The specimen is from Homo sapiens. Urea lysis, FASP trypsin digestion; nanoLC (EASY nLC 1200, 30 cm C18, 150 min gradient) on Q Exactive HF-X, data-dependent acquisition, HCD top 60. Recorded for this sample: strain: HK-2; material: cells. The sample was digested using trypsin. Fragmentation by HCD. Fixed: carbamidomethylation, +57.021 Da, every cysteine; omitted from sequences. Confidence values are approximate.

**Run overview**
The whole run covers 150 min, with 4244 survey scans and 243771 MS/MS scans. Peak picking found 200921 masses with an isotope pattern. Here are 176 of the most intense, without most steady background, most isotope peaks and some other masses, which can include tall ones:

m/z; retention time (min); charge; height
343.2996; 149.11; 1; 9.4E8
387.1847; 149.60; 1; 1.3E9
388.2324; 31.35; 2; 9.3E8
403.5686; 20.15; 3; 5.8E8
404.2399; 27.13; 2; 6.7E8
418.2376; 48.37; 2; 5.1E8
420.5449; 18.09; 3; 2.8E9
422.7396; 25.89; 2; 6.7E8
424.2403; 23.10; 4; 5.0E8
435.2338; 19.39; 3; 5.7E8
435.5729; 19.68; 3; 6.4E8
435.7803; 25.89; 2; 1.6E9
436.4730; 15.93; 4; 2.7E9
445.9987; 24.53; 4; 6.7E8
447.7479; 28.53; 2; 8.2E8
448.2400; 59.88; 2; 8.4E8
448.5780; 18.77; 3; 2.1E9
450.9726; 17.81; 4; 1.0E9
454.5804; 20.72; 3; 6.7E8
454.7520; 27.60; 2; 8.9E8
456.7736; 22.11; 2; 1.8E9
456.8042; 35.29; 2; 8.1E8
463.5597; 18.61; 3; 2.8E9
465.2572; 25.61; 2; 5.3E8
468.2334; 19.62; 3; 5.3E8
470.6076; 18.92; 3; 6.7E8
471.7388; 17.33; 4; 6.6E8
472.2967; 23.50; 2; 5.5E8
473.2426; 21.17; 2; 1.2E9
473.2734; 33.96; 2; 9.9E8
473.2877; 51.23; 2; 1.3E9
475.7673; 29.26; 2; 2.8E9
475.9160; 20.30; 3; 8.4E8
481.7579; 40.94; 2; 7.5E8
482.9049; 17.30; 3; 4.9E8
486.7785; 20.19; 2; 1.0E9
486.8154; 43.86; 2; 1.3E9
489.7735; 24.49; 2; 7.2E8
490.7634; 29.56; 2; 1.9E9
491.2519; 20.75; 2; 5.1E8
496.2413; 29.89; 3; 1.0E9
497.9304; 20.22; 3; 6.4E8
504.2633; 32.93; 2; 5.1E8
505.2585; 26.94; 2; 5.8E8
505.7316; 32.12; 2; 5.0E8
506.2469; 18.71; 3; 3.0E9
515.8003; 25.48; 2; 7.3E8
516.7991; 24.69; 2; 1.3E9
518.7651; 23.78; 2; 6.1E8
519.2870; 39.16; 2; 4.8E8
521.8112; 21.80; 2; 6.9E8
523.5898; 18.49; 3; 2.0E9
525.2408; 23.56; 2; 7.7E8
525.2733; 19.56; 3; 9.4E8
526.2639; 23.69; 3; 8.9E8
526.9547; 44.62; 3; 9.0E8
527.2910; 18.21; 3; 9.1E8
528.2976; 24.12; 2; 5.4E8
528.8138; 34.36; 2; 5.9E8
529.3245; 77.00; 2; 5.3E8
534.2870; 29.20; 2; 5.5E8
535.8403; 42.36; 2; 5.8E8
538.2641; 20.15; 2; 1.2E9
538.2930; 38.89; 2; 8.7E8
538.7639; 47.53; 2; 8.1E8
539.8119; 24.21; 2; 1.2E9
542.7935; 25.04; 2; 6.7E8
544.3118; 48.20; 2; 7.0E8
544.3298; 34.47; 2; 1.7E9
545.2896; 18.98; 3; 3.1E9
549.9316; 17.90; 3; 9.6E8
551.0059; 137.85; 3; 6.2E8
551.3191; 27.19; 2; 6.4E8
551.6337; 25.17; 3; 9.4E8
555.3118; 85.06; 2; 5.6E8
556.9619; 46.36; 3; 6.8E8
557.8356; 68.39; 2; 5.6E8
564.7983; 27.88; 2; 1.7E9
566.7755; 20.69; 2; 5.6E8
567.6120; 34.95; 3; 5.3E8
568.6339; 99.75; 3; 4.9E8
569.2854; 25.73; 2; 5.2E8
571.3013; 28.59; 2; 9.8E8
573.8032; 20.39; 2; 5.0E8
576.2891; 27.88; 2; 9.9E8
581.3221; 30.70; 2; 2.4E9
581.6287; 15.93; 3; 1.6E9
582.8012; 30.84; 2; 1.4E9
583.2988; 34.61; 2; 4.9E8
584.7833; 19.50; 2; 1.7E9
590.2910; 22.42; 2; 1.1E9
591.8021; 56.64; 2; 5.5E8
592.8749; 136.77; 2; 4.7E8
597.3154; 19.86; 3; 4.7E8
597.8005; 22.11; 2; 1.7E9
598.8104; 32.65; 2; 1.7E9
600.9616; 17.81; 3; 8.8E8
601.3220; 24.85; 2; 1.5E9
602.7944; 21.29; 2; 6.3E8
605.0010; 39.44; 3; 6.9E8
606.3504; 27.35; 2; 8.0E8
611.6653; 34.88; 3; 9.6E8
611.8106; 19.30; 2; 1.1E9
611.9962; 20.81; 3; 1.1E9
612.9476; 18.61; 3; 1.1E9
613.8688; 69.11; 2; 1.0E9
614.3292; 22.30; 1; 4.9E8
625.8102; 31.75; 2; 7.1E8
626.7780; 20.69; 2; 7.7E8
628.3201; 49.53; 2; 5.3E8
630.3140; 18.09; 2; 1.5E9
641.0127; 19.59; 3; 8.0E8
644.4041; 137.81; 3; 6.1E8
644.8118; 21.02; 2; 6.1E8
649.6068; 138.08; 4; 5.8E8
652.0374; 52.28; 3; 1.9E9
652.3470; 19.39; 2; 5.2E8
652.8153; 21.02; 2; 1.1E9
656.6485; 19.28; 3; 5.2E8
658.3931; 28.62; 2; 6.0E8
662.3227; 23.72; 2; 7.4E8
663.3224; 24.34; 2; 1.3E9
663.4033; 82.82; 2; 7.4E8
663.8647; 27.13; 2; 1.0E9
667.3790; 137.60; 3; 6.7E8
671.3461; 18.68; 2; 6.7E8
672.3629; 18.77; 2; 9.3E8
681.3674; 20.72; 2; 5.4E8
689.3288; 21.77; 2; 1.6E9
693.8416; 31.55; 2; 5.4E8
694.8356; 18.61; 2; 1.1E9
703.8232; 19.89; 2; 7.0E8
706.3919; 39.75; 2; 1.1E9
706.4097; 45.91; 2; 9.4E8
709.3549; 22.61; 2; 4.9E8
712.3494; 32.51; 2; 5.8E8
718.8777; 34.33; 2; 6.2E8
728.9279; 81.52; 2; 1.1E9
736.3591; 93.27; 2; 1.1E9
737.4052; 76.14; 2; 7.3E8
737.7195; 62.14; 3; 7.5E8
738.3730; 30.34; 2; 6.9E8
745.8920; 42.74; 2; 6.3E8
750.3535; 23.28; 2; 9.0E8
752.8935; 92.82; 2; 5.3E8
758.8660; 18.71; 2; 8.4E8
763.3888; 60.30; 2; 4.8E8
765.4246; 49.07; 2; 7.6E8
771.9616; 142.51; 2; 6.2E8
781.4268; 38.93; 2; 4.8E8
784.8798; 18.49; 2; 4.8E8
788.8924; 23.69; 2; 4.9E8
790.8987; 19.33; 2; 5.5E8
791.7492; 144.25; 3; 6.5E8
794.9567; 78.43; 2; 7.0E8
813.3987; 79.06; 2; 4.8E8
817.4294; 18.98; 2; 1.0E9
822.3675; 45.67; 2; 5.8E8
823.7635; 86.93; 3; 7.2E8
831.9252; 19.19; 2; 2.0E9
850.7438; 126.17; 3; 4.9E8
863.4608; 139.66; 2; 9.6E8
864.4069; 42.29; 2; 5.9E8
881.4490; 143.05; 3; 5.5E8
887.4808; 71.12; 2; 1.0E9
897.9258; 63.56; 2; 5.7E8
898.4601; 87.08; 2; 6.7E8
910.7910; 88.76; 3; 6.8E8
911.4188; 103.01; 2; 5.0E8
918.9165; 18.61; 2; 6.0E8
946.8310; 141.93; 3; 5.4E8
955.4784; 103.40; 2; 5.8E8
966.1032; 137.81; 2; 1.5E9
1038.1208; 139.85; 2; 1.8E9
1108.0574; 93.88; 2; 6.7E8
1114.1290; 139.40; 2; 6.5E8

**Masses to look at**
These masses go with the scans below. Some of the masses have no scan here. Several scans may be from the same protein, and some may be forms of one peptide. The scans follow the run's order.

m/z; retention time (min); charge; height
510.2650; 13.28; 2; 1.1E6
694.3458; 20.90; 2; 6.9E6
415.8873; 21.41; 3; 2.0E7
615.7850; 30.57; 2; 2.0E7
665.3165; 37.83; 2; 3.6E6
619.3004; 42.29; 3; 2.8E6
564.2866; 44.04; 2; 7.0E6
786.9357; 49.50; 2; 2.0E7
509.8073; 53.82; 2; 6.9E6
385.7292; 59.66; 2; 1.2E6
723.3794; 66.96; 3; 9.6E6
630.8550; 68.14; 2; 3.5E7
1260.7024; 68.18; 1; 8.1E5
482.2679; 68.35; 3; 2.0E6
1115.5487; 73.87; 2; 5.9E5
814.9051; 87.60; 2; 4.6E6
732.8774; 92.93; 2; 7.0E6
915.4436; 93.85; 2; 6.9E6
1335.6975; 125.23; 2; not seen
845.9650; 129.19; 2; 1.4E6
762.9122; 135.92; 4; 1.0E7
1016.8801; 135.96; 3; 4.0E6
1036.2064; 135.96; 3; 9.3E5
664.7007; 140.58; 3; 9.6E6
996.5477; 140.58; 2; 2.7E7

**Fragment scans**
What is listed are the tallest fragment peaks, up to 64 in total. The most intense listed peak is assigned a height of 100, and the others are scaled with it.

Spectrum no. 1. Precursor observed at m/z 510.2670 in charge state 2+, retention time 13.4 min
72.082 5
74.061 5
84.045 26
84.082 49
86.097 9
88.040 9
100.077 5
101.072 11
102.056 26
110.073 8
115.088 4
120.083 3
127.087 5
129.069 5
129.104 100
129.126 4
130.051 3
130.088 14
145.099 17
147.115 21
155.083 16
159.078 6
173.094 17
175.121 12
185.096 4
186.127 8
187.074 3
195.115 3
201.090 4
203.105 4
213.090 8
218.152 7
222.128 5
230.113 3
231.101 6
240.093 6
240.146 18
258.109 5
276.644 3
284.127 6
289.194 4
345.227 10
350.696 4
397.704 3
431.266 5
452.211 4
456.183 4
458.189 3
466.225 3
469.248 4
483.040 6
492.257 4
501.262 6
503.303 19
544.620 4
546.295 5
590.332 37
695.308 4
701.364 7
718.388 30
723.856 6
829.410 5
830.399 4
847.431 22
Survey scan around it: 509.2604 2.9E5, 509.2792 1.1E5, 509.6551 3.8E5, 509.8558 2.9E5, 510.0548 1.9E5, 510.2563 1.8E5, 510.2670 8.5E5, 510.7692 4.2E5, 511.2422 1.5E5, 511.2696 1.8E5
Ions assigned: y1 +R (175.12); y3 +GI (345.23); y5 +GT (503.30); y6 +S (590.33); y7 +Q (718.39); y8 +E (847.43); b2 +AT (173.09); y7-NH3 (701.36); y7-H2O^2 (350.70); y8-NH3 (830.40); y9-NH3^2 (466.23); b2-H2O (155.08); b3-H2O (284.13); a2 (145.10); precursor-H2O^2 (501.26); T immonium (74.06); E-H2O immonium (84.05); L/I immonium (86.10); Q immonium (101.07); E immonium (102.06)
Ranked matches:
#1 ATEQSGTGIR 99%
Protein: Apoptosis-inducing factor 1, mitochondrial (AIFM1, O95831)

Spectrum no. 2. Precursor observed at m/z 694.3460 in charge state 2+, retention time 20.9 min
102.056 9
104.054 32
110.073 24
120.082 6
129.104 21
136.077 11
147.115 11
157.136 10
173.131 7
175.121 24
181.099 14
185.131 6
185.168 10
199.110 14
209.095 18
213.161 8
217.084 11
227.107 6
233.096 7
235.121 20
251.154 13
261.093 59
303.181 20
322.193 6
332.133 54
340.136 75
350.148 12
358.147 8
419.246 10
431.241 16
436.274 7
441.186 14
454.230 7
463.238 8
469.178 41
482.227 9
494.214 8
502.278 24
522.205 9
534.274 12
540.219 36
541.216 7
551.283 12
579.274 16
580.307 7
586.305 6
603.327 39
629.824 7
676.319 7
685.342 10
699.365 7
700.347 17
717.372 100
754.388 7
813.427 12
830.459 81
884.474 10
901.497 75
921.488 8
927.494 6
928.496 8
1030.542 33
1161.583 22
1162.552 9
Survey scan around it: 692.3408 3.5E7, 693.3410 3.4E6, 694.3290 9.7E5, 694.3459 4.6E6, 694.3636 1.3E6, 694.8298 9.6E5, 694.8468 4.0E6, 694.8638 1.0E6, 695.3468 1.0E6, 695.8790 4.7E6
Ions assigned: y1 +R (175.12); y3 +GA (303.18); y4 +Q (431.24); y5 +A (502.28); y6 +T (603.33); y7 +N (717.37); y8 +L (830.46); y9 +A (901.50); y10 +E (1030.54); y11 +M (1161.58); y12^2 +P (629.82); b2 +EP (227.11); b3 +M (358.15); y6-NH3 (586.31); y7-H2O (699.37); y7-NH3 (700.35); y8-NH3 (813.43); y9-NH3 (884.47); b2-H2O (209.10); b3-H2O (340.14); b4-H2O (469.18); b5-H2O (540.22); a1 (102.06); a2 (199.11); precursor-H2O^2 (685.34); internal AL-CO (157.14); internal AL (185.13); internal ME-CO (233.10); internal ME (261.09); internal MEA (332.13); M immonium (104.05)
Ranked matches:
#1 EPMEALNTAQGAR 99%
Protein: Transmembrane protein 65 (TMEM65, Q6PI78)

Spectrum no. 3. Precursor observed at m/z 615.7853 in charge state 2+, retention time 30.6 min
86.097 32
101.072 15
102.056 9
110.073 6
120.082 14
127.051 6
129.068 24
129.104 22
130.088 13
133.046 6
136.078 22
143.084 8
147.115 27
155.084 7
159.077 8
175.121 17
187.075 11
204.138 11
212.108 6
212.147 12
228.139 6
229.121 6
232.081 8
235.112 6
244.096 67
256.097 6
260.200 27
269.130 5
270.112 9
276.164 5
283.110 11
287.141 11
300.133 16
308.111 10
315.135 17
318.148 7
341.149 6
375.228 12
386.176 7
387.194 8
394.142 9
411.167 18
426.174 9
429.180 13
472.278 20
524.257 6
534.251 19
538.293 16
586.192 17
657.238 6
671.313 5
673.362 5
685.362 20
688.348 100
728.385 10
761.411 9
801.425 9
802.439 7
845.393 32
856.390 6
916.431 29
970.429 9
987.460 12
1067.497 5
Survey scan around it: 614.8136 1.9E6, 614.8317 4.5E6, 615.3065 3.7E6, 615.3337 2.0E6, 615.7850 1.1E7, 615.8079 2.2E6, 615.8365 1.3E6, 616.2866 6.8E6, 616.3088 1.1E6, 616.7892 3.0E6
Ions assigned: y1 +K (147.12); y2 +I (260.20); y3 +D (375.23); y4 +Y (538.29); y5 +F (685.36); y6 +C (845.39); y7 +A (916.43); y8 +A (987.46); b2 +AG (129.07); b3 +D (244.10); b4 +A (315.14); b5 +A (386.18); y1-H2O (129.10); y1-NH3 (130.09); a2 (101.07); a4 (287.14); internal AA (143.08); internal DA-CO (159.08); internal DA (187.08); internal DI (229.12); internal CF (308.11); internal FYD (426.17); L/I immonium (86.10); F immonium (120.08); C(cam) immonium (133.05); Y immonium (136.08)
Ranked matches:
#1 AGDAACFYDIK 99%
Protein: Apoptosis-inducing factor 1, mitochondrial (AIFM1, O95831)

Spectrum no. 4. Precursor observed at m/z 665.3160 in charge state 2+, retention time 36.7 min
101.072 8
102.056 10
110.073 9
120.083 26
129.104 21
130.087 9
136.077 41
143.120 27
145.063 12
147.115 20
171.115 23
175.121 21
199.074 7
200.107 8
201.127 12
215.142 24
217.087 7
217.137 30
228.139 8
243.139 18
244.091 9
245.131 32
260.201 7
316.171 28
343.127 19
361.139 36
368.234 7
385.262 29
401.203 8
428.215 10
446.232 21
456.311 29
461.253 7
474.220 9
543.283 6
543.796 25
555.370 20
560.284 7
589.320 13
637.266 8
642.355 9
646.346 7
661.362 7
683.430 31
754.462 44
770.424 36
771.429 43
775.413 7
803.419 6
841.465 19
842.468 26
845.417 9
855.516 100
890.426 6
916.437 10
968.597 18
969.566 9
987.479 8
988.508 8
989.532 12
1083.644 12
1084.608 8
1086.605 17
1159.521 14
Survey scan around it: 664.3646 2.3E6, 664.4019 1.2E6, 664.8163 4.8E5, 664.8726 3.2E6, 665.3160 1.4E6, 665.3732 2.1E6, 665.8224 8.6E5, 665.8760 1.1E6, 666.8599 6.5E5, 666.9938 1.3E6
Relative to scan 3, this peptide measures about 99.06 Da heavier. Shared peaks include scan 3's y1, y2, y7 and y8.
Ions assigned: y1 +K (147.12); y2 +I (260.20); y7 (916.44); y8 +A (987.48); y10 +GD (1159.52); b2 +VA (171.12); b3 +G (228.14); y1-H2O (129.10); y1-NH3 (130.09); a2 (143.12); F immonium (120.08); Y immonium (136.08)
Ranked matches:
#1 VAGDAACFYDIK 70%
#2 none of these 30%
Protein: Apoptosis-inducing factor 1, mitochondrial (AIFM1, O95831), if the peptide is right

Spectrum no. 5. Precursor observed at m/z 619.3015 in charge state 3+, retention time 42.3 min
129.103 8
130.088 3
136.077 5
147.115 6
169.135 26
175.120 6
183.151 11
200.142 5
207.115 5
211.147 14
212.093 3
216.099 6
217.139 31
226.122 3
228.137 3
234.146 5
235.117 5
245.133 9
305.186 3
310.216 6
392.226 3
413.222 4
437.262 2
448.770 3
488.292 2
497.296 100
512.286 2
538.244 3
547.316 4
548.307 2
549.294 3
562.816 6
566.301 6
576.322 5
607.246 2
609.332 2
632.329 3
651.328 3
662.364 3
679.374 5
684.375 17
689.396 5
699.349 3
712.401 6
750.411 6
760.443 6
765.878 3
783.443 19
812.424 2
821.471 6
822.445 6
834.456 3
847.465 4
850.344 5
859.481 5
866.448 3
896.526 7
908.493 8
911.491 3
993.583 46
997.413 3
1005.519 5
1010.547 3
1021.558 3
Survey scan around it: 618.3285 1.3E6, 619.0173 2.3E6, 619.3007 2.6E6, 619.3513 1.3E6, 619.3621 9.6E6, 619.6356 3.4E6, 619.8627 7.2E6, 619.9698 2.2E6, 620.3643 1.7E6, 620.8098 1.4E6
Ions assigned: y1 +K (147.12); y3 +HE (413.22); y3^2 (207.12); y4 +V (512.29); y6 +SL (712.40); y7 +F (859.48); b2 +HP (235.12); b5 +DQE (607.25); b7 +DQ (850.34); b8 +F (997.41); y1-H2O (129.10); y1-NH3 (130.09)
Ranked matches:
#1 HPDQEDQFFSLVHEK 90%
Protein: FAST kinase domain-containing protein 4 (TBRG4, Q969Z0)

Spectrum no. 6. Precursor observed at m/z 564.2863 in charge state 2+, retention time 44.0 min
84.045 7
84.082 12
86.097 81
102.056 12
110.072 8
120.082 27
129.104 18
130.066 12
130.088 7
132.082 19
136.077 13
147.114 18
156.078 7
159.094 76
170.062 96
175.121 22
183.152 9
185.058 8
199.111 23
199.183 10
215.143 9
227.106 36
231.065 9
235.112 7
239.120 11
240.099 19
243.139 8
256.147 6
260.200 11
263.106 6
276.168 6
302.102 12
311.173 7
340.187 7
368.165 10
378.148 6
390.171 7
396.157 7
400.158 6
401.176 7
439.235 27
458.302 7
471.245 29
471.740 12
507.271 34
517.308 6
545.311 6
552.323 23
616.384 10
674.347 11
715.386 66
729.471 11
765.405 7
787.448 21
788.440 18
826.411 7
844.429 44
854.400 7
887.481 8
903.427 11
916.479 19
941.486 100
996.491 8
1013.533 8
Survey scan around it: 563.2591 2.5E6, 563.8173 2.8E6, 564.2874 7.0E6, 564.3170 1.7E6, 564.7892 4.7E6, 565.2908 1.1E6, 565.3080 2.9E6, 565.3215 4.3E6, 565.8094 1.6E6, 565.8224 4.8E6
Ions assigned: y1 +R (175.12); y2 +T (276.17); y3 +Y (439.24); y4 +I (552.32); y5 +Y (715.39); y6 +E (844.43); y7 +P (941.49); y7^2 (471.25); y6-H2O (826.41); a2 (256.15); internal PE-CO (199.11); internal PE (227.11); internal PEY (390.17); E-H2O immonium (84.05); L/I immonium (86.10); E immonium (102.06); Y immonium (136.08); W immonium (159.09)
Ranked matches:
#1 WPEYIYTR 99%
Protein: Threonine--tRNA ligase 1, cytoplasmic (TARS1, P26639)

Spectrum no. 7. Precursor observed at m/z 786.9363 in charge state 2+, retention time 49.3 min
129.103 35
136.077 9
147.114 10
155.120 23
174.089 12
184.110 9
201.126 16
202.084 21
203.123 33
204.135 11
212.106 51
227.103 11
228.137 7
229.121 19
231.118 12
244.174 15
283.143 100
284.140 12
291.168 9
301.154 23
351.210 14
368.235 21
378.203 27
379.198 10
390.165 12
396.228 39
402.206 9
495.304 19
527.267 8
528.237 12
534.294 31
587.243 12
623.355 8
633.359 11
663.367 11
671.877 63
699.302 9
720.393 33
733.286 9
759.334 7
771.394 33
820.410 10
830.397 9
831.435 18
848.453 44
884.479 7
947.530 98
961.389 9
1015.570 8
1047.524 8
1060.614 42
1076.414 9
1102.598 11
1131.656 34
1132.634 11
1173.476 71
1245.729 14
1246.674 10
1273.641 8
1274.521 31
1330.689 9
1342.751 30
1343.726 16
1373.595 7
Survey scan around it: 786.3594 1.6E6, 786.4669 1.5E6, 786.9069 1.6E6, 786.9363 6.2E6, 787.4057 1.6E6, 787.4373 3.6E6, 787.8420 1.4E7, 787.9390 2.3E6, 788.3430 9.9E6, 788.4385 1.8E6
Ions assigned: y1 +K (147.11); y2 +G (204.14); y3 +S (291.17); y4 +S (378.20); y6 +GV (534.29); y7 +V (633.36); y8 +S (720.39); y9 +Q (848.45); y10 +V (947.53); y11 +I (1060.61); y12 +A (1131.66); y13^2 +N (623.36); y14 +P (1342.75); y14^2 (671.88); b2 +VM (231.12); y1-H2O (129.10); y9-NH3 (831.44); y14-NH3^2 (663.37); a2 (203.12); internal PNA (283.14); internal PNAI (396.23)
Ranked matches:
#1 VMPNAIVQSVGVSSGK 99%
Protein: Apoptosis-inducing factor 1, mitochondrial (AIFM1, O95831)
Apparently also in the isolation window: NSVTPDMMEEMYK/2 at m/z 787.84, with b2 (202.08); b3 (301.15); y7 (961.39); y8 (1076.41); y9 (1173.48); y10 (1274.52); y11 (1373.60)

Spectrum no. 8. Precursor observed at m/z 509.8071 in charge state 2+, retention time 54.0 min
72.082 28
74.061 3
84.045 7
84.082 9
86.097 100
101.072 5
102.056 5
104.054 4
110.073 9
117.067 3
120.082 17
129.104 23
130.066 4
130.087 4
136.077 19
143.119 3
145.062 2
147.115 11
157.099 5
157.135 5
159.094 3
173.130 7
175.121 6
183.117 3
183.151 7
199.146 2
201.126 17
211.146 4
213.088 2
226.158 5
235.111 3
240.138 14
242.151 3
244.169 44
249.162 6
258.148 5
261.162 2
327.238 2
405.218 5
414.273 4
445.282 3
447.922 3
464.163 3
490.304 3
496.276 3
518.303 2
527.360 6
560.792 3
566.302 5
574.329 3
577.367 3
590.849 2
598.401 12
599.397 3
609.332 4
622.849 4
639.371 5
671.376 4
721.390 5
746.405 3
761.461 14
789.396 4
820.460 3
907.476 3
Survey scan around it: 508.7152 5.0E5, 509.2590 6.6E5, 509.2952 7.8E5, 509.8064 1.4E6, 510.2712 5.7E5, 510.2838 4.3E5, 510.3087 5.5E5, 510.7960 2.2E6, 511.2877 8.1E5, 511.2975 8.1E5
Ions assigned: y1 +K (147.12); y2 +P (244.17); y4 +GI (414.27); y5 +L (527.36); y6 +A (598.40); y7 +Y (761.46); b2 +GS (145.06); b3 +L (258.15); y1-H2O (129.10); y1-NH3 (130.09); y2-H2O (226.16); b3-H2O (240.14); a2 (117.07); internal SL-CO (173.13); internal SL-H2O (183.12); internal IP-CO (183.15); internal SL (201.13); internal IP (211.15); internal YA (235.11); internal ALG (242.15); internal YALG (405.22); K-NH3 immonium (84.08); L/I immonium (86.10); Y immonium (136.08)
Ranked matches:
#1 GSLYALGIPK 99%
Protein: FAST kinase domain-containing protein 4 (TBRG4, Q969Z0)

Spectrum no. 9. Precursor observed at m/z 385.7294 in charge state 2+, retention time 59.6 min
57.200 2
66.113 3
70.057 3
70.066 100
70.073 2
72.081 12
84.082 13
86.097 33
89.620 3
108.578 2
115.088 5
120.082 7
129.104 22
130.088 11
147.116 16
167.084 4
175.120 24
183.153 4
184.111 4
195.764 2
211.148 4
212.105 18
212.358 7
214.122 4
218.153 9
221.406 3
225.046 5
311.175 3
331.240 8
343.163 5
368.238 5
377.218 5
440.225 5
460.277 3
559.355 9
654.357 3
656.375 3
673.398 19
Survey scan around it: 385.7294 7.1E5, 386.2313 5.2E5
Ions assigned: y1 +K (147.12); y2 +A (218.15); y3 +L (331.24); y4 +E (460.28); y5 +V (559.36); y6 +N (673.40); b2 +PN (212.11); b3 +V (311.18); b4 +E (440.23); y1-H2O (129.10); y1-NH3 (130.09); y6-NH3 (656.38); a2 (184.11); precursor-NH3^2 (377.22); internal NV (214.12); P immonium (70.07); V immonium (72.08); K-NH3 immonium (84.08); L/I immonium (86.10)
Ranked matches:
#1 PNVELAK 99%
Protein: Apoptosis-inducing factor 1, mitochondrial (AIFM1, O95831)

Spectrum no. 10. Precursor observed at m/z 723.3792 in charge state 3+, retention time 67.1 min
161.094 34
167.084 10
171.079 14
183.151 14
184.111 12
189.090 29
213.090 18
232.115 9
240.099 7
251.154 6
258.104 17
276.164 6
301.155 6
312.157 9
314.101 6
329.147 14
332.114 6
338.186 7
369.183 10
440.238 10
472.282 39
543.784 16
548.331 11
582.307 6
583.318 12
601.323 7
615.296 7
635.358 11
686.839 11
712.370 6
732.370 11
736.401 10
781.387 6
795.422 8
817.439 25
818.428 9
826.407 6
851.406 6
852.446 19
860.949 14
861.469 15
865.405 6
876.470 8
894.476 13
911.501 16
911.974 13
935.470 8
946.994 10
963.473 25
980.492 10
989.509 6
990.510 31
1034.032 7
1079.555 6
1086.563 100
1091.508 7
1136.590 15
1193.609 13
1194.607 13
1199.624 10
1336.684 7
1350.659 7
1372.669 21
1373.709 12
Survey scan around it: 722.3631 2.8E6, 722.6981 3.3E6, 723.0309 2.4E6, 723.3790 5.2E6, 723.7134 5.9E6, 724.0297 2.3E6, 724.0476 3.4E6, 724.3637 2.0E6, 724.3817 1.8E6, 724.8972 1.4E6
Ions assigned: y4 (472.28); y5 +E (601.32); y6 +M (732.37); y9 +GSL (989.51); y10 +P (1086.56); y10^2 (543.78); y11 +L (1199.62); y12 +H (1336.68); y13^2 +S (712.37); y15^2 +PI (817.44); y16^2 +S (860.95); y18^2 +AT (946.99); y19^2 +S (990.51); y20^2 +S (1034.03); b2 +TS (189.09); y5-H2O (583.32); y16-NH3^2 (852.45); b2-H2O (171.08); b3-H2O (258.10); b4-H2O (329.15); a2 (161.09); internal ISH (338.19)
Ranked matches:
#1 TSSATSPISHLPGSLMEPVEK 99%
Protein: FAST kinase domain-containing protein 4 (TBRG4, Q969Z0)

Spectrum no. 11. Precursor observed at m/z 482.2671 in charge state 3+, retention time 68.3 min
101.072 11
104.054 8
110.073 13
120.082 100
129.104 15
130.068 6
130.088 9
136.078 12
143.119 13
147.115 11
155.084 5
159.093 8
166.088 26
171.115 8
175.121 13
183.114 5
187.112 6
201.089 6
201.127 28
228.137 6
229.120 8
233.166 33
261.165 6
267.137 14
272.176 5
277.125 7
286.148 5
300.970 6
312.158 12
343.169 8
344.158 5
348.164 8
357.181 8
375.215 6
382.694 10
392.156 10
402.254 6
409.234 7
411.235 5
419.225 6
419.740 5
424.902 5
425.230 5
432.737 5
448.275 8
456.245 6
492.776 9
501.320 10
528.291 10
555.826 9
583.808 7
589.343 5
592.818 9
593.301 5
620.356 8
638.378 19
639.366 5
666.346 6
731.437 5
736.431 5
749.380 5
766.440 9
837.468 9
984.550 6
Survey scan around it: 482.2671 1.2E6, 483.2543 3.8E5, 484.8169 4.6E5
Ions assigned: y1 +R (175.12); y3 +LN (402.25); y4 +V (501.32); y5 +H (638.38); y6 +Q (766.44); y7 +A (837.47); y8 +F (984.55); y8^2 (492.78); y9^2 +A (528.29); y10^2 +E (592.82); y11^2 +F (666.35); b2 +LF (261.17); y6-NH3^2 (375.22); y10-H2O^2 (583.81); a2 (233.17); Q immonium (101.07); H immonium (110.07); F immonium (120.08)
Ranked matches:
#1 LFEAFAQHVLNR 99%
Protein: FAST kinase domain-containing protein 4 (TBRG4, Q969Z0)

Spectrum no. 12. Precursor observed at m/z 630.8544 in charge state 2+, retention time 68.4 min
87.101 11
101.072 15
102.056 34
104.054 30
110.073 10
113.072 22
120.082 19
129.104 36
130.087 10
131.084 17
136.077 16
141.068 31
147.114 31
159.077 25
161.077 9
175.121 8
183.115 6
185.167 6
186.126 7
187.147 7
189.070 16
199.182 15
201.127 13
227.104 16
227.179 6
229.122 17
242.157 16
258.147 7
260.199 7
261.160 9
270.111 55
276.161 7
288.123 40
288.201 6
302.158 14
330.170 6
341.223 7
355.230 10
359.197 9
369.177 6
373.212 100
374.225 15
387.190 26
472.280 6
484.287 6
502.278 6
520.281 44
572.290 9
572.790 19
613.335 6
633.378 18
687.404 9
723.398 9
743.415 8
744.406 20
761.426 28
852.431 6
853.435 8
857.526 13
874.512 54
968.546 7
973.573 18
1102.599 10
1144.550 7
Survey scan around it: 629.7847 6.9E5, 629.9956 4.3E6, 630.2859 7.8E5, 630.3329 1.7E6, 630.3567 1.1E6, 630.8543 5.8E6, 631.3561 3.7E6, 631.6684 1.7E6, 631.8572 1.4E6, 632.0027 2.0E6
Ions assigned: y1 +K (147.11); y2 +E (276.16); y3 +P (373.21); y4 +F (520.28); y5 +L (633.38); y6 +Q (761.43); y7 +I (874.51); y8 +V (973.57); b2 +GT (159.08); b3 +E (288.12); b4 +V (387.19); y1-H2O (129.10); y1-NH3 (130.09); y2-H2O (258.15); y4-H2O (502.28); y6-H2O (743.42); y6-NH3 (744.41); b2-H2O (141.07); b3-H2O (270.11); b4-H2O (369.18); b7-H2O (723.40); a2 (131.08); a4 (359.20); internal EV-CO (201.13); internal PE (227.10); internal EV (229.12); internal LF (261.16); internal TEV (330.17); internal VIQ (341.22); Q immonium (101.07); E immonium (102.06); F immonium (120.08)
Ranked matches:
#1 GTEVIQLFPEK 99%
Protein: Apoptosis-inducing factor 1, mitochondrial (AIFM1, O95831)

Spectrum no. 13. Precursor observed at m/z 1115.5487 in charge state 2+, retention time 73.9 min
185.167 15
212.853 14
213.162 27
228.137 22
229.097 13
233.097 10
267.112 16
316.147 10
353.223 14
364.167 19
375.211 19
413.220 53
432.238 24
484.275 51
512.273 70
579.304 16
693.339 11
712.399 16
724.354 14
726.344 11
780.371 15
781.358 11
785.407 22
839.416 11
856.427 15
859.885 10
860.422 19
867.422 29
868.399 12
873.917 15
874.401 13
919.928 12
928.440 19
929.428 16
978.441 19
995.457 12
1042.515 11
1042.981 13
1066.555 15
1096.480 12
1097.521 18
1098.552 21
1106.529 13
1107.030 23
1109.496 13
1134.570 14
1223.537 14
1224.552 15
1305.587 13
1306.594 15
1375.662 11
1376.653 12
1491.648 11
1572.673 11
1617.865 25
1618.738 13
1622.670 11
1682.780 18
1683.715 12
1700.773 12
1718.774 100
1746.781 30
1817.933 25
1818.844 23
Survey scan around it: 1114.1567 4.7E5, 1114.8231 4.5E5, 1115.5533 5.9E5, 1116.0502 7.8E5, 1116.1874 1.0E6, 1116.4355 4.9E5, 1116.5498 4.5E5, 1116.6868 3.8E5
Relative to scan 5, the neutral mass is about 374.20 Da heavier. Recurring here: that scan's y3, y4 and y6. Shifted by that mass: that scan's b7 to 1224.55 (b10 here).
Ions assigned: y3 +HEK (413.22); y4 +V (512.27); y6 +SL (712.40); y15^2 (928.44); b2 +LN (228.14); b3 +F (375.21); b6 +HPD (724.35); b9 +QED (1096.48); b10 +Q (1224.55); b14 (1718.77); b14^2 (859.89); y15-NH3^2 (919.93); b14-H2O (1700.77); precursor-H2O^2 (1106.53); precursor-NH3^2 (1107.03)
Ranked matches:
#1 LNFHPDQEDQFFSLVHEK 90%
Protein: FAST kinase domain-containing protein 4 (TBRG4, Q969Z0)

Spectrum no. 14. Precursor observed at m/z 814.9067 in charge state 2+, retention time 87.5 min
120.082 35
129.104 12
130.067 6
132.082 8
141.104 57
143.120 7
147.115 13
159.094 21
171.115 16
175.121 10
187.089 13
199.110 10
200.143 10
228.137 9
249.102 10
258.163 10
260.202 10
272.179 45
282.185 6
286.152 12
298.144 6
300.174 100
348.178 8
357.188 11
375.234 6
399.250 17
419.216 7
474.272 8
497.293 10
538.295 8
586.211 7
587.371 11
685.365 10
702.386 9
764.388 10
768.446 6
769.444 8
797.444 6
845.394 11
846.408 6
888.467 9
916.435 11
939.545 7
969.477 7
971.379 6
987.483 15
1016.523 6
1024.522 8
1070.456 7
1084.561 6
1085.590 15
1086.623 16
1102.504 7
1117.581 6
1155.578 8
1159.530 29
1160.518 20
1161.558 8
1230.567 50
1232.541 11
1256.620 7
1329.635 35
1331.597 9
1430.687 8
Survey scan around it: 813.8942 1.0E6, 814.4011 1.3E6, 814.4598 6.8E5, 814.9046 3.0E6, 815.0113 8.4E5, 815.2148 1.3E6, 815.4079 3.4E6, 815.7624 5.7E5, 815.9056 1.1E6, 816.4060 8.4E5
Against scan 3, the neutral mass is about 398.24 Da heavier. Shared peaks include that scan's y1, y2, y3, y4, y5, y6, y7 and y8.
Ions assigned: y1 +K (147.12); y2 +I (260.20); y3 +D (375.23); y4 +Y (538.30); y5 +F (685.37); y6 +C (845.39); y7 +A (916.44); y8 +A (987.48); y9 +D (1102.50); y10 +G (1159.53); y11 +A (1230.57); y12 +V (1329.64); b2 +IW (300.17); b3 +V (399.25); y1-H2O (129.10); y8-H2O (969.48); a2 (272.18); internal VA-CO (143.12); internal VA (171.12); internal VAG (228.14); F immonium (120.08); W immonium (159.09)
Ranked matches:
#1 IWVAGDAACFYDIK 99%
Protein: Apoptosis-inducing factor 1, mitochondrial (AIFM1, O95831)

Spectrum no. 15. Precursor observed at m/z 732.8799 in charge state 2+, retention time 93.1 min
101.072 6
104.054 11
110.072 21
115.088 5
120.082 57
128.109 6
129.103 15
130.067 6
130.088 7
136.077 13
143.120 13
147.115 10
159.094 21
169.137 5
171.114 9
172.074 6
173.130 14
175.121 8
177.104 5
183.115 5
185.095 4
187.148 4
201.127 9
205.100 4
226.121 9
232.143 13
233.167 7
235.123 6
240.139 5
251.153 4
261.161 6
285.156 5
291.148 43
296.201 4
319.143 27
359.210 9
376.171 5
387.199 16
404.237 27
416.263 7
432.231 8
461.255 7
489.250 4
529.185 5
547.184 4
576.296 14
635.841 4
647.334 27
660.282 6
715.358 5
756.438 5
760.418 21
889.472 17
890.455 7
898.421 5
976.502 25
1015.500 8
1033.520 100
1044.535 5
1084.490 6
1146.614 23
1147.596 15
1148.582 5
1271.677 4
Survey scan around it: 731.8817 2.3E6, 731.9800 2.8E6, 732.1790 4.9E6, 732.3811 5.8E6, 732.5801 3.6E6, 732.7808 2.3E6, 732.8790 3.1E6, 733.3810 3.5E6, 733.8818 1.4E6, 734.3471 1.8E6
Ions assigned: y1 +R (175.12); y2 +G (232.14); y4 +AL (416.26); y5 +C (576.30); y6 +A (647.33); y7 +L (760.42); y8 +E (889.47); y9 +S (976.50); y10 +G (1033.52); y11 +L (1146.61); b3 +GGG (172.07); b4 +F (319.14); b5 +L (432.23); b6 +G (489.25); y10-H2O (1015.50); a4 (291.15); a5 (404.24); a6 (461.26); internal LG-CO (143.12); internal LG (171.11); internal GF-CO (177.10); internal GF (205.10); internal FL-CO (233.17); internal FL (261.16); F immonium (120.08)
Ranked matches:
#1 GGGFLGSELACALGR 99%
Protein: Apoptosis-inducing factor 1, mitochondrial (AIFM1, O95831)

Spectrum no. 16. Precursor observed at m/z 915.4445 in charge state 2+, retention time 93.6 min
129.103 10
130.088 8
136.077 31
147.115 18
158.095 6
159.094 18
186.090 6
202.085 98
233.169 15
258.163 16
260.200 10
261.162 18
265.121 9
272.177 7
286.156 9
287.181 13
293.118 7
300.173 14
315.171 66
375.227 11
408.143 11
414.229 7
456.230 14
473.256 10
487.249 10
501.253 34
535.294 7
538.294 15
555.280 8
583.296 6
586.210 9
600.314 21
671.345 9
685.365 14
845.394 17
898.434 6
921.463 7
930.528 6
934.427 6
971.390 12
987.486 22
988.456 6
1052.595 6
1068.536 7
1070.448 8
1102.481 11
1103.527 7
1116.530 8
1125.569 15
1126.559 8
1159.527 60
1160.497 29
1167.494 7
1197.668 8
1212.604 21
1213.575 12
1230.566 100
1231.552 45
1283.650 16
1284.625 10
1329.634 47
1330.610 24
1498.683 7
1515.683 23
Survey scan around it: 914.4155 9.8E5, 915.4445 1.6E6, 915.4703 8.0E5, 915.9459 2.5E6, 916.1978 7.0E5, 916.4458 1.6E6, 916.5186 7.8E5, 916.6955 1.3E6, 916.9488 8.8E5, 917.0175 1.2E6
Compared with scan 14, this peptide measures about 201.08 Da heavier. Recurring here: that scan's y4, y5, y6, y8, y9, y10, y11 and y12. Moved by the same mass: scan 14's b2 to 501.25 (b4 here), b3 to 600.31 (b5 here).
Ions assigned: y1 +K (147.12); y2 +I (260.20); y3 +D (375.23); y4 +Y (538.29); y5 +F (685.37); y6 +C (845.39); y8 +AA (987.49); y9 +D (1102.48); y10 +G (1159.53); y11 +A (1230.57); y12 +V (1329.63); b2 +SN (202.09); b3 +I (315.17); b4 +W (501.25); b5 +V (600.31); y1-H2O (129.10); y1-NH3 (130.09); y7-H2O (898.43); y13-NH3 (1498.68); b5-NH3 (583.30); a4 (473.26); internal WV-CO (258.16); internal IW-CO (272.18); internal WV (286.16); internal IW (300.17); Y immonium (136.08); W immonium (159.09)
Ranked matches:
#1 SNIWVAGDAACFYDIK 99%
Protein: Apoptosis-inducing factor 1, mitochondrial (AIFM1, O95831)

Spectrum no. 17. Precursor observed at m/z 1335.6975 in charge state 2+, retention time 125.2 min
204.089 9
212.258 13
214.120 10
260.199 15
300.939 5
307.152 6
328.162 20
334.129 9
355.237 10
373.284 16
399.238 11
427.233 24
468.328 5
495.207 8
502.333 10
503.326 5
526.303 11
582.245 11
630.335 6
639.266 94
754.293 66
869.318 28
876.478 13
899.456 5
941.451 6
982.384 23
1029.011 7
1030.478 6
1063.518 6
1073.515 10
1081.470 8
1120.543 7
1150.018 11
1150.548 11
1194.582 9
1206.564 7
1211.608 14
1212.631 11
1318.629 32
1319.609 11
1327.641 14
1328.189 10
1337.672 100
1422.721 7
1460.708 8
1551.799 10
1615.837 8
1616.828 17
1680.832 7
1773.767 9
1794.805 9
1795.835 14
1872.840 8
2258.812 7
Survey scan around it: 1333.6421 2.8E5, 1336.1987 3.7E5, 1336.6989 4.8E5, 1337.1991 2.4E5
Ions assigned: y2 +LK (260.20); y3 +L (373.28); y4 +E (502.33); y7 +CTL (876.48); y9 +ED (1120.54); y13 (1615.84); b2 +VN (214.12); b3 +N (328.16); b4 +V (427.23); b5 +V (526.30); b10 (1211.61); b10-NH3 (1194.58); a4 (399.24)
Ranked matches:
#1 VNNVVWDLDRPLEEDCTLELLK 99%
Protein: Threonine--tRNA ligase 1, cytoplasmic (TARS1, P26639)

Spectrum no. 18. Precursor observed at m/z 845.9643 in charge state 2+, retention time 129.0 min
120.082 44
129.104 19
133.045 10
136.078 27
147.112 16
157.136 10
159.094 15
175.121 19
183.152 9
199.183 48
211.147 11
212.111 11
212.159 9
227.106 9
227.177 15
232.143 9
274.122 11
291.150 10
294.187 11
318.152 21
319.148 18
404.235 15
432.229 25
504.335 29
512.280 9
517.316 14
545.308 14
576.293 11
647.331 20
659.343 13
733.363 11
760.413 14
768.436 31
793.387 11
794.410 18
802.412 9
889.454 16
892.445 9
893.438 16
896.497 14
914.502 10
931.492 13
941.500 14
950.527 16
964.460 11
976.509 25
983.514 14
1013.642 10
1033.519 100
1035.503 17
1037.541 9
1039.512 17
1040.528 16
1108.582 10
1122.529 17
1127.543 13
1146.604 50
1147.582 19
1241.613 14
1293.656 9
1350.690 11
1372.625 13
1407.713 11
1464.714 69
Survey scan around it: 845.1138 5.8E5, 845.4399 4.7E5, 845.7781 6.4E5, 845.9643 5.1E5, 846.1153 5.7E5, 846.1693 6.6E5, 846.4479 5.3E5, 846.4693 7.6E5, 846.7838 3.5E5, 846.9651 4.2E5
Compared with scan 15, the neutral mass is about 226.17 Da heavier. Shared peaks include scan 15's y1, y2, y5, y6, y7, y8, y10 and y11. Moved by the same mass: scan 15's b4 to 545.31 (b6 here).
Ions assigned: y1 +R (175.12); y2 +G (232.14); y5 +CAL (576.29); y6 +A (647.33); y7 +L (760.41); y8 +E (889.45); y10 +GS (1033.52); y11 +L (1146.60); y12 +F (1293.66); y13 +G (1350.69); y14 +G (1407.71); y15 +G (1464.71); b2 +II (227.18); b6 (545.31); b10 (931.49); a2 (199.18); a6 (517.32); F immonium (120.08); C(cam) immonium (133.05)
Ranked matches:
#1 IIGGGFLGSELACALGR 99%
Protein: Apoptosis-inducing factor 1, mitochondrial (AIFM1, O95831)

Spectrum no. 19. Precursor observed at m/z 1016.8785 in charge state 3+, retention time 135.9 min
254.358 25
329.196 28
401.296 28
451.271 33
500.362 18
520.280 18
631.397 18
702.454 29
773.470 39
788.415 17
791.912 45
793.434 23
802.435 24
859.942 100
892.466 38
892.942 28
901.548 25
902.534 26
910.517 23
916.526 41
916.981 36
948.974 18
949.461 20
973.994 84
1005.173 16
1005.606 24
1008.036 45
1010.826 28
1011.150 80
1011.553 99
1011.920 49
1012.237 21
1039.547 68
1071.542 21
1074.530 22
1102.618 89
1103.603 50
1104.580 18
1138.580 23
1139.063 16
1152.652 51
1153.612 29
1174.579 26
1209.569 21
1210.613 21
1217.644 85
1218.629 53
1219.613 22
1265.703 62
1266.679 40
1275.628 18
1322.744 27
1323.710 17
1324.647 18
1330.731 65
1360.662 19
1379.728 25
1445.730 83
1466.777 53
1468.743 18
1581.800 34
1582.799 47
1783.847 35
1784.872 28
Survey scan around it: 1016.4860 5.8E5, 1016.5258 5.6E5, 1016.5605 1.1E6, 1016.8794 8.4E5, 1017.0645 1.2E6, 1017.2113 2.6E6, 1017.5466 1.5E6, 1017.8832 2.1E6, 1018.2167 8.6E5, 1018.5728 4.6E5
Ions assigned: y4 (500.36); y5 +M (631.40); y7 +AA (773.47); y8^2 +Q (451.27); y10 +SN (1102.62); y11 +D (1217.64); y12 +L (1330.73); y13 +D (1445.73); y14 +H (1582.80); y14^2 (791.91); y17 +GGS (1783.85); y18^2 +L (948.97); b3 +ATR (329.20); b8 (910.52); b9 +E (1039.55); b9^2 (520.28); b11 +LL (1265.70); b12 +G (1322.74); b13 +G (1379.73); b14 +S (1466.78); b15^2 +H (802.44); b16^2 +D (859.94); b18^2 +LD (973.99); b20^2 +SN (1074.53); b21^2 +Q (1138.58); b25^2 (1324.65); b15-H2O^2 (793.43); a9 (1011.55)
Ranked matches:
#1 ATRPEELLELLGGSHDLDSNQAAMVLIR 99%
Protein: FAST kinase domain-containing protein 4 (TBRG4, Q969Z0)

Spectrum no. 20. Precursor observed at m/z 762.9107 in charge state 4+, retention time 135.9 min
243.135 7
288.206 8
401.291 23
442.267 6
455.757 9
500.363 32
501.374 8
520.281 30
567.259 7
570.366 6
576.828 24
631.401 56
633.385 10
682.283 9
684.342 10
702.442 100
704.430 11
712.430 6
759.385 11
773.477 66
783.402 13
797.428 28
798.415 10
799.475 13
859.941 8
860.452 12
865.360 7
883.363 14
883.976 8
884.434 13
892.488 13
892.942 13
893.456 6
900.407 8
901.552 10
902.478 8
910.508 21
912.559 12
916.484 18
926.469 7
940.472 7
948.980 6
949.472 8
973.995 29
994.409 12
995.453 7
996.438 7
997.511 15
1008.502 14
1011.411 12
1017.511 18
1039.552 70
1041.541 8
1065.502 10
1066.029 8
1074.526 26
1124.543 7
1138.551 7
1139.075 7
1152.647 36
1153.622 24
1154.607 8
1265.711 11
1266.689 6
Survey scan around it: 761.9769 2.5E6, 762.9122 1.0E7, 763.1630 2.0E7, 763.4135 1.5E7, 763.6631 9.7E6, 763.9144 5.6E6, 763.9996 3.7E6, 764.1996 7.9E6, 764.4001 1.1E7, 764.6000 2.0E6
The same neutral mass as scan 19, at another charge and at about the same time. Recurring here: scan 19's b11, b16^2, b18^2, b20^2, y4, y5, y7 and y18^2.
Ions assigned: y2 +IR (288.21); y3 +L (401.29); y4 +V (500.36); y5 +M (631.40); y6 +A (702.44); y7 +A (773.48); y8 +Q (901.55); y18^2 (948.98); b6 (684.34); b7 +L (797.43); b8 +L (910.51); b8^2 (455.76); b9 +E (1039.55); b9^2 (520.28); b10 +L (1152.65); b10^2 (576.83); b11 +L (1265.71); b16^2 (859.94); b17^2 +L (916.48); b18^2 +D (974.00); b19^2 +S (1017.51); b20^2 +N (1074.53); b21^2 +Q (1138.55); b21^3 (759.39); y14-NH3^2 (783.40); y18-NH3^2 (940.47); b8-H2O (892.49); b8-NH3 (893.46); b19-H2O^2 (1008.50); b20-NH3^2 (1066.03); internal EL (243.14)
Ranked matches:
#1 ATRPEELLELLGGSHDLDSNQAAMVLIR 99%
Protein: FAST kinase domain-containing protein 4 (TBRG4, Q969Z0)

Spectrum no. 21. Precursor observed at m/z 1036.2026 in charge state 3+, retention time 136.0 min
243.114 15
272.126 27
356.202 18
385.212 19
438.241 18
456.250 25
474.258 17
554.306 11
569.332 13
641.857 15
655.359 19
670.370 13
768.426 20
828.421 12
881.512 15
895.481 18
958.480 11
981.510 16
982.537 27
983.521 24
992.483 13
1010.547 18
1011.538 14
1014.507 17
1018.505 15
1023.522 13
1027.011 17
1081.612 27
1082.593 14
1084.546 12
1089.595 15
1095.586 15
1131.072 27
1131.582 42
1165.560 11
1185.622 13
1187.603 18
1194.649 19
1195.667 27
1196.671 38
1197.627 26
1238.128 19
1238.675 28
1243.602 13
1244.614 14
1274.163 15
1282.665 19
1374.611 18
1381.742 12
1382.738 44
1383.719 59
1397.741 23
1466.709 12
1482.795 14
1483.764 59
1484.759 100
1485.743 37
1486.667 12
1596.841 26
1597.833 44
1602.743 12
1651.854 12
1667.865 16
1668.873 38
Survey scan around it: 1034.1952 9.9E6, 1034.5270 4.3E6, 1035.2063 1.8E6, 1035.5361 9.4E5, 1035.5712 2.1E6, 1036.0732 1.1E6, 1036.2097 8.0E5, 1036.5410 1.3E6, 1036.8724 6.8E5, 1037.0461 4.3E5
Ions assigned: y4 (554.31); y5 +T (655.36); y6 +L (768.43); y7 +L (881.51); y8 +E (1010.55); y9 +A (1081.61); y10 +L (1194.65); y14 (1651.85); y17^2 +EQH (1023.52); y19^2 +SQ (1131.07); y20^2 +L (1187.60); y21^2 +T (1238.13); b26^2 (1466.71); y17-H2O^2 (1014.51); y19^2 isotope (1131.58)
Ranked matches:
#1 LAESCATLSQEQHSQELLAELLTHLER 90%
Protein: FAST kinase domain-containing protein 4 (TBRG4, Q969Z0)

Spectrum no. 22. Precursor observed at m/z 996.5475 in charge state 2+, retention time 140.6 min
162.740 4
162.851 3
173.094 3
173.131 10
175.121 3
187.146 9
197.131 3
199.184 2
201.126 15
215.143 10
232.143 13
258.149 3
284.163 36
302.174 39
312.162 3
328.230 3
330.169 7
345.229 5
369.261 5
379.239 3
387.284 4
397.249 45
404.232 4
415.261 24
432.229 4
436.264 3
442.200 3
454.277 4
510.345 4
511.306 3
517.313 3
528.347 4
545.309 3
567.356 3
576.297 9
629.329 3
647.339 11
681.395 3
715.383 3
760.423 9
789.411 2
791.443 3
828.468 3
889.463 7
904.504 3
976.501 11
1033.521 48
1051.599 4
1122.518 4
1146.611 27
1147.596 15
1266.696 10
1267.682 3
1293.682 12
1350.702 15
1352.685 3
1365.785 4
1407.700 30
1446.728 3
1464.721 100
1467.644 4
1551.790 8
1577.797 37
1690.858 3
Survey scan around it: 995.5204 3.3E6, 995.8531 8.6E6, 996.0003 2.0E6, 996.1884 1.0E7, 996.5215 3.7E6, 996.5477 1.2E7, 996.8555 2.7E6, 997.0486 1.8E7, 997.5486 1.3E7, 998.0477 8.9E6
Against scan 18, the neutral mass is about 301.17 Da heavier. Shared peaks include that scan's y7, y8, y10, y11, y12, y13, y14 and y15. Shifted by that mass: scan 18's b2 to 528.35 (b5 here).
Ions assigned: y1 +R (175.12); y2 +G (232.14); y3 +L (345.23); y5 +CA (576.30); y6 +A (647.34); y7 +L (760.42); y8 +E (889.46); y9 +S (976.50); y10 +G (1033.52); y11 +L (1146.61); y12 +F (1293.68); y13 +G (1350.70); y14 +G (1407.70); y15 +G (1464.72); y16^2 +I (789.41); b2 +SI (201.13); b3 +T (302.17); b4 +I (415.26); b5 +I (528.35); y15-H2O (1446.73); b3-H2O (284.16); b4-H2O (397.25); b6-H2O (567.36); b8-H2O (681.40); b9-H2O (828.47); a2 (173.13); internal IT-CO (187.15); internal IT-H2O (197.13); internal IT (215.14); internal LGS (258.15); internal SEL-H2O (312.16); internal SEL (330.17)
Ranked matches:
#1 SITIIGGGFLGSELACALGR 99%
Protein: Apoptosis-inducing factor 1, mitochondrial (AIFM1, O95831)

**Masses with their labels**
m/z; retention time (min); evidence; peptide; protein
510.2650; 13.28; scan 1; ATEQSGTGIR; AIFM1
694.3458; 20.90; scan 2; EPMEALNTAQGAR; TMEM65
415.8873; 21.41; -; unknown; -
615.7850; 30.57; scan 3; AGDAACFYDIK; AIFM1
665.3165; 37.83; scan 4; VAGDAACFYDIK (uncertain); AIFM1, if the peptide is right
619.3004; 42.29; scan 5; HPDQEDQFFSLVHEK; TBRG4
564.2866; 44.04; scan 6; WPEYIYTR; TARS1
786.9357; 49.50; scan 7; VMPNAIVQSVGVSSGK; AIFM1
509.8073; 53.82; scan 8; GSLYALGIPK; TBRG4
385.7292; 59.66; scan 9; PNVELAK; AIFM1
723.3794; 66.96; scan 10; TSSATSPISHLPGSLMEPVEK; TBRG4
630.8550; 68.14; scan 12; GTEVIQLFPEK; AIFM1
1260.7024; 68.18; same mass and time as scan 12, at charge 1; GTEVIQLFPEK; AIFM1
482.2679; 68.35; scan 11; LFEAFAQHVLNR; TBRG4
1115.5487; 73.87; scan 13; LNFHPDQEDQFFSLVHEK; TBRG4
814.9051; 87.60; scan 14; IWVAGDAACFYDIK; AIFM1
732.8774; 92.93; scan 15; GGGFLGSELACALGR; AIFM1
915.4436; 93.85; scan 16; SNIWVAGDAACFYDIK; AIFM1
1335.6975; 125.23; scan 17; VNNVVWDLDRPLEEDCTLELLK; TARS1
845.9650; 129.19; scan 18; IIGGGFLGSELACALGR; AIFM1
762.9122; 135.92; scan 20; ATRPEELLELLGGSHDLDSNQAAMVLIR; TBRG4
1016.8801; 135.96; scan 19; ATRPEELLELLGGSHDLDSNQAAMVLIR; TBRG4
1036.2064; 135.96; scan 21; LAESCATLSQEQHSQELLAELLTHLER; TBRG4
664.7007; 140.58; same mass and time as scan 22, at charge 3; SITIIGGGFLGSELACALGR; AIFM1
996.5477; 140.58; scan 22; SITIIGGGFLGSELACALGR; AIFM1

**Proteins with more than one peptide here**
- Scans 1, 3, 7, 9, 12, 14, 15, 16, 18 and 22: 10 peptides of Apoptosis-inducing factor 1, mitochondrial (AIFM1, O95831). These scans cover residues 302-321, 327-337, 363-378, 402-408, 431-446 and 520-529 of its 613 residues. Scan 4 may belong here too.
- Scans 5, 8, 10, 11, 13, 19, 20 and 21: 7 peptides of FAST kinase domain-containing protein 4 (TBRG4, Q969Z0). These scans cover residues 40-60, 79-106, 151-160, 187-213, 349-360 and 379-396 of its 631 residues.
- Scans 6 and 17: 2 peptides of Threonine--tRNA ligase 1, cytoplasmic (TARS1, P26639). These scans cover residues 50-57 and 122-143 of its 723 residues.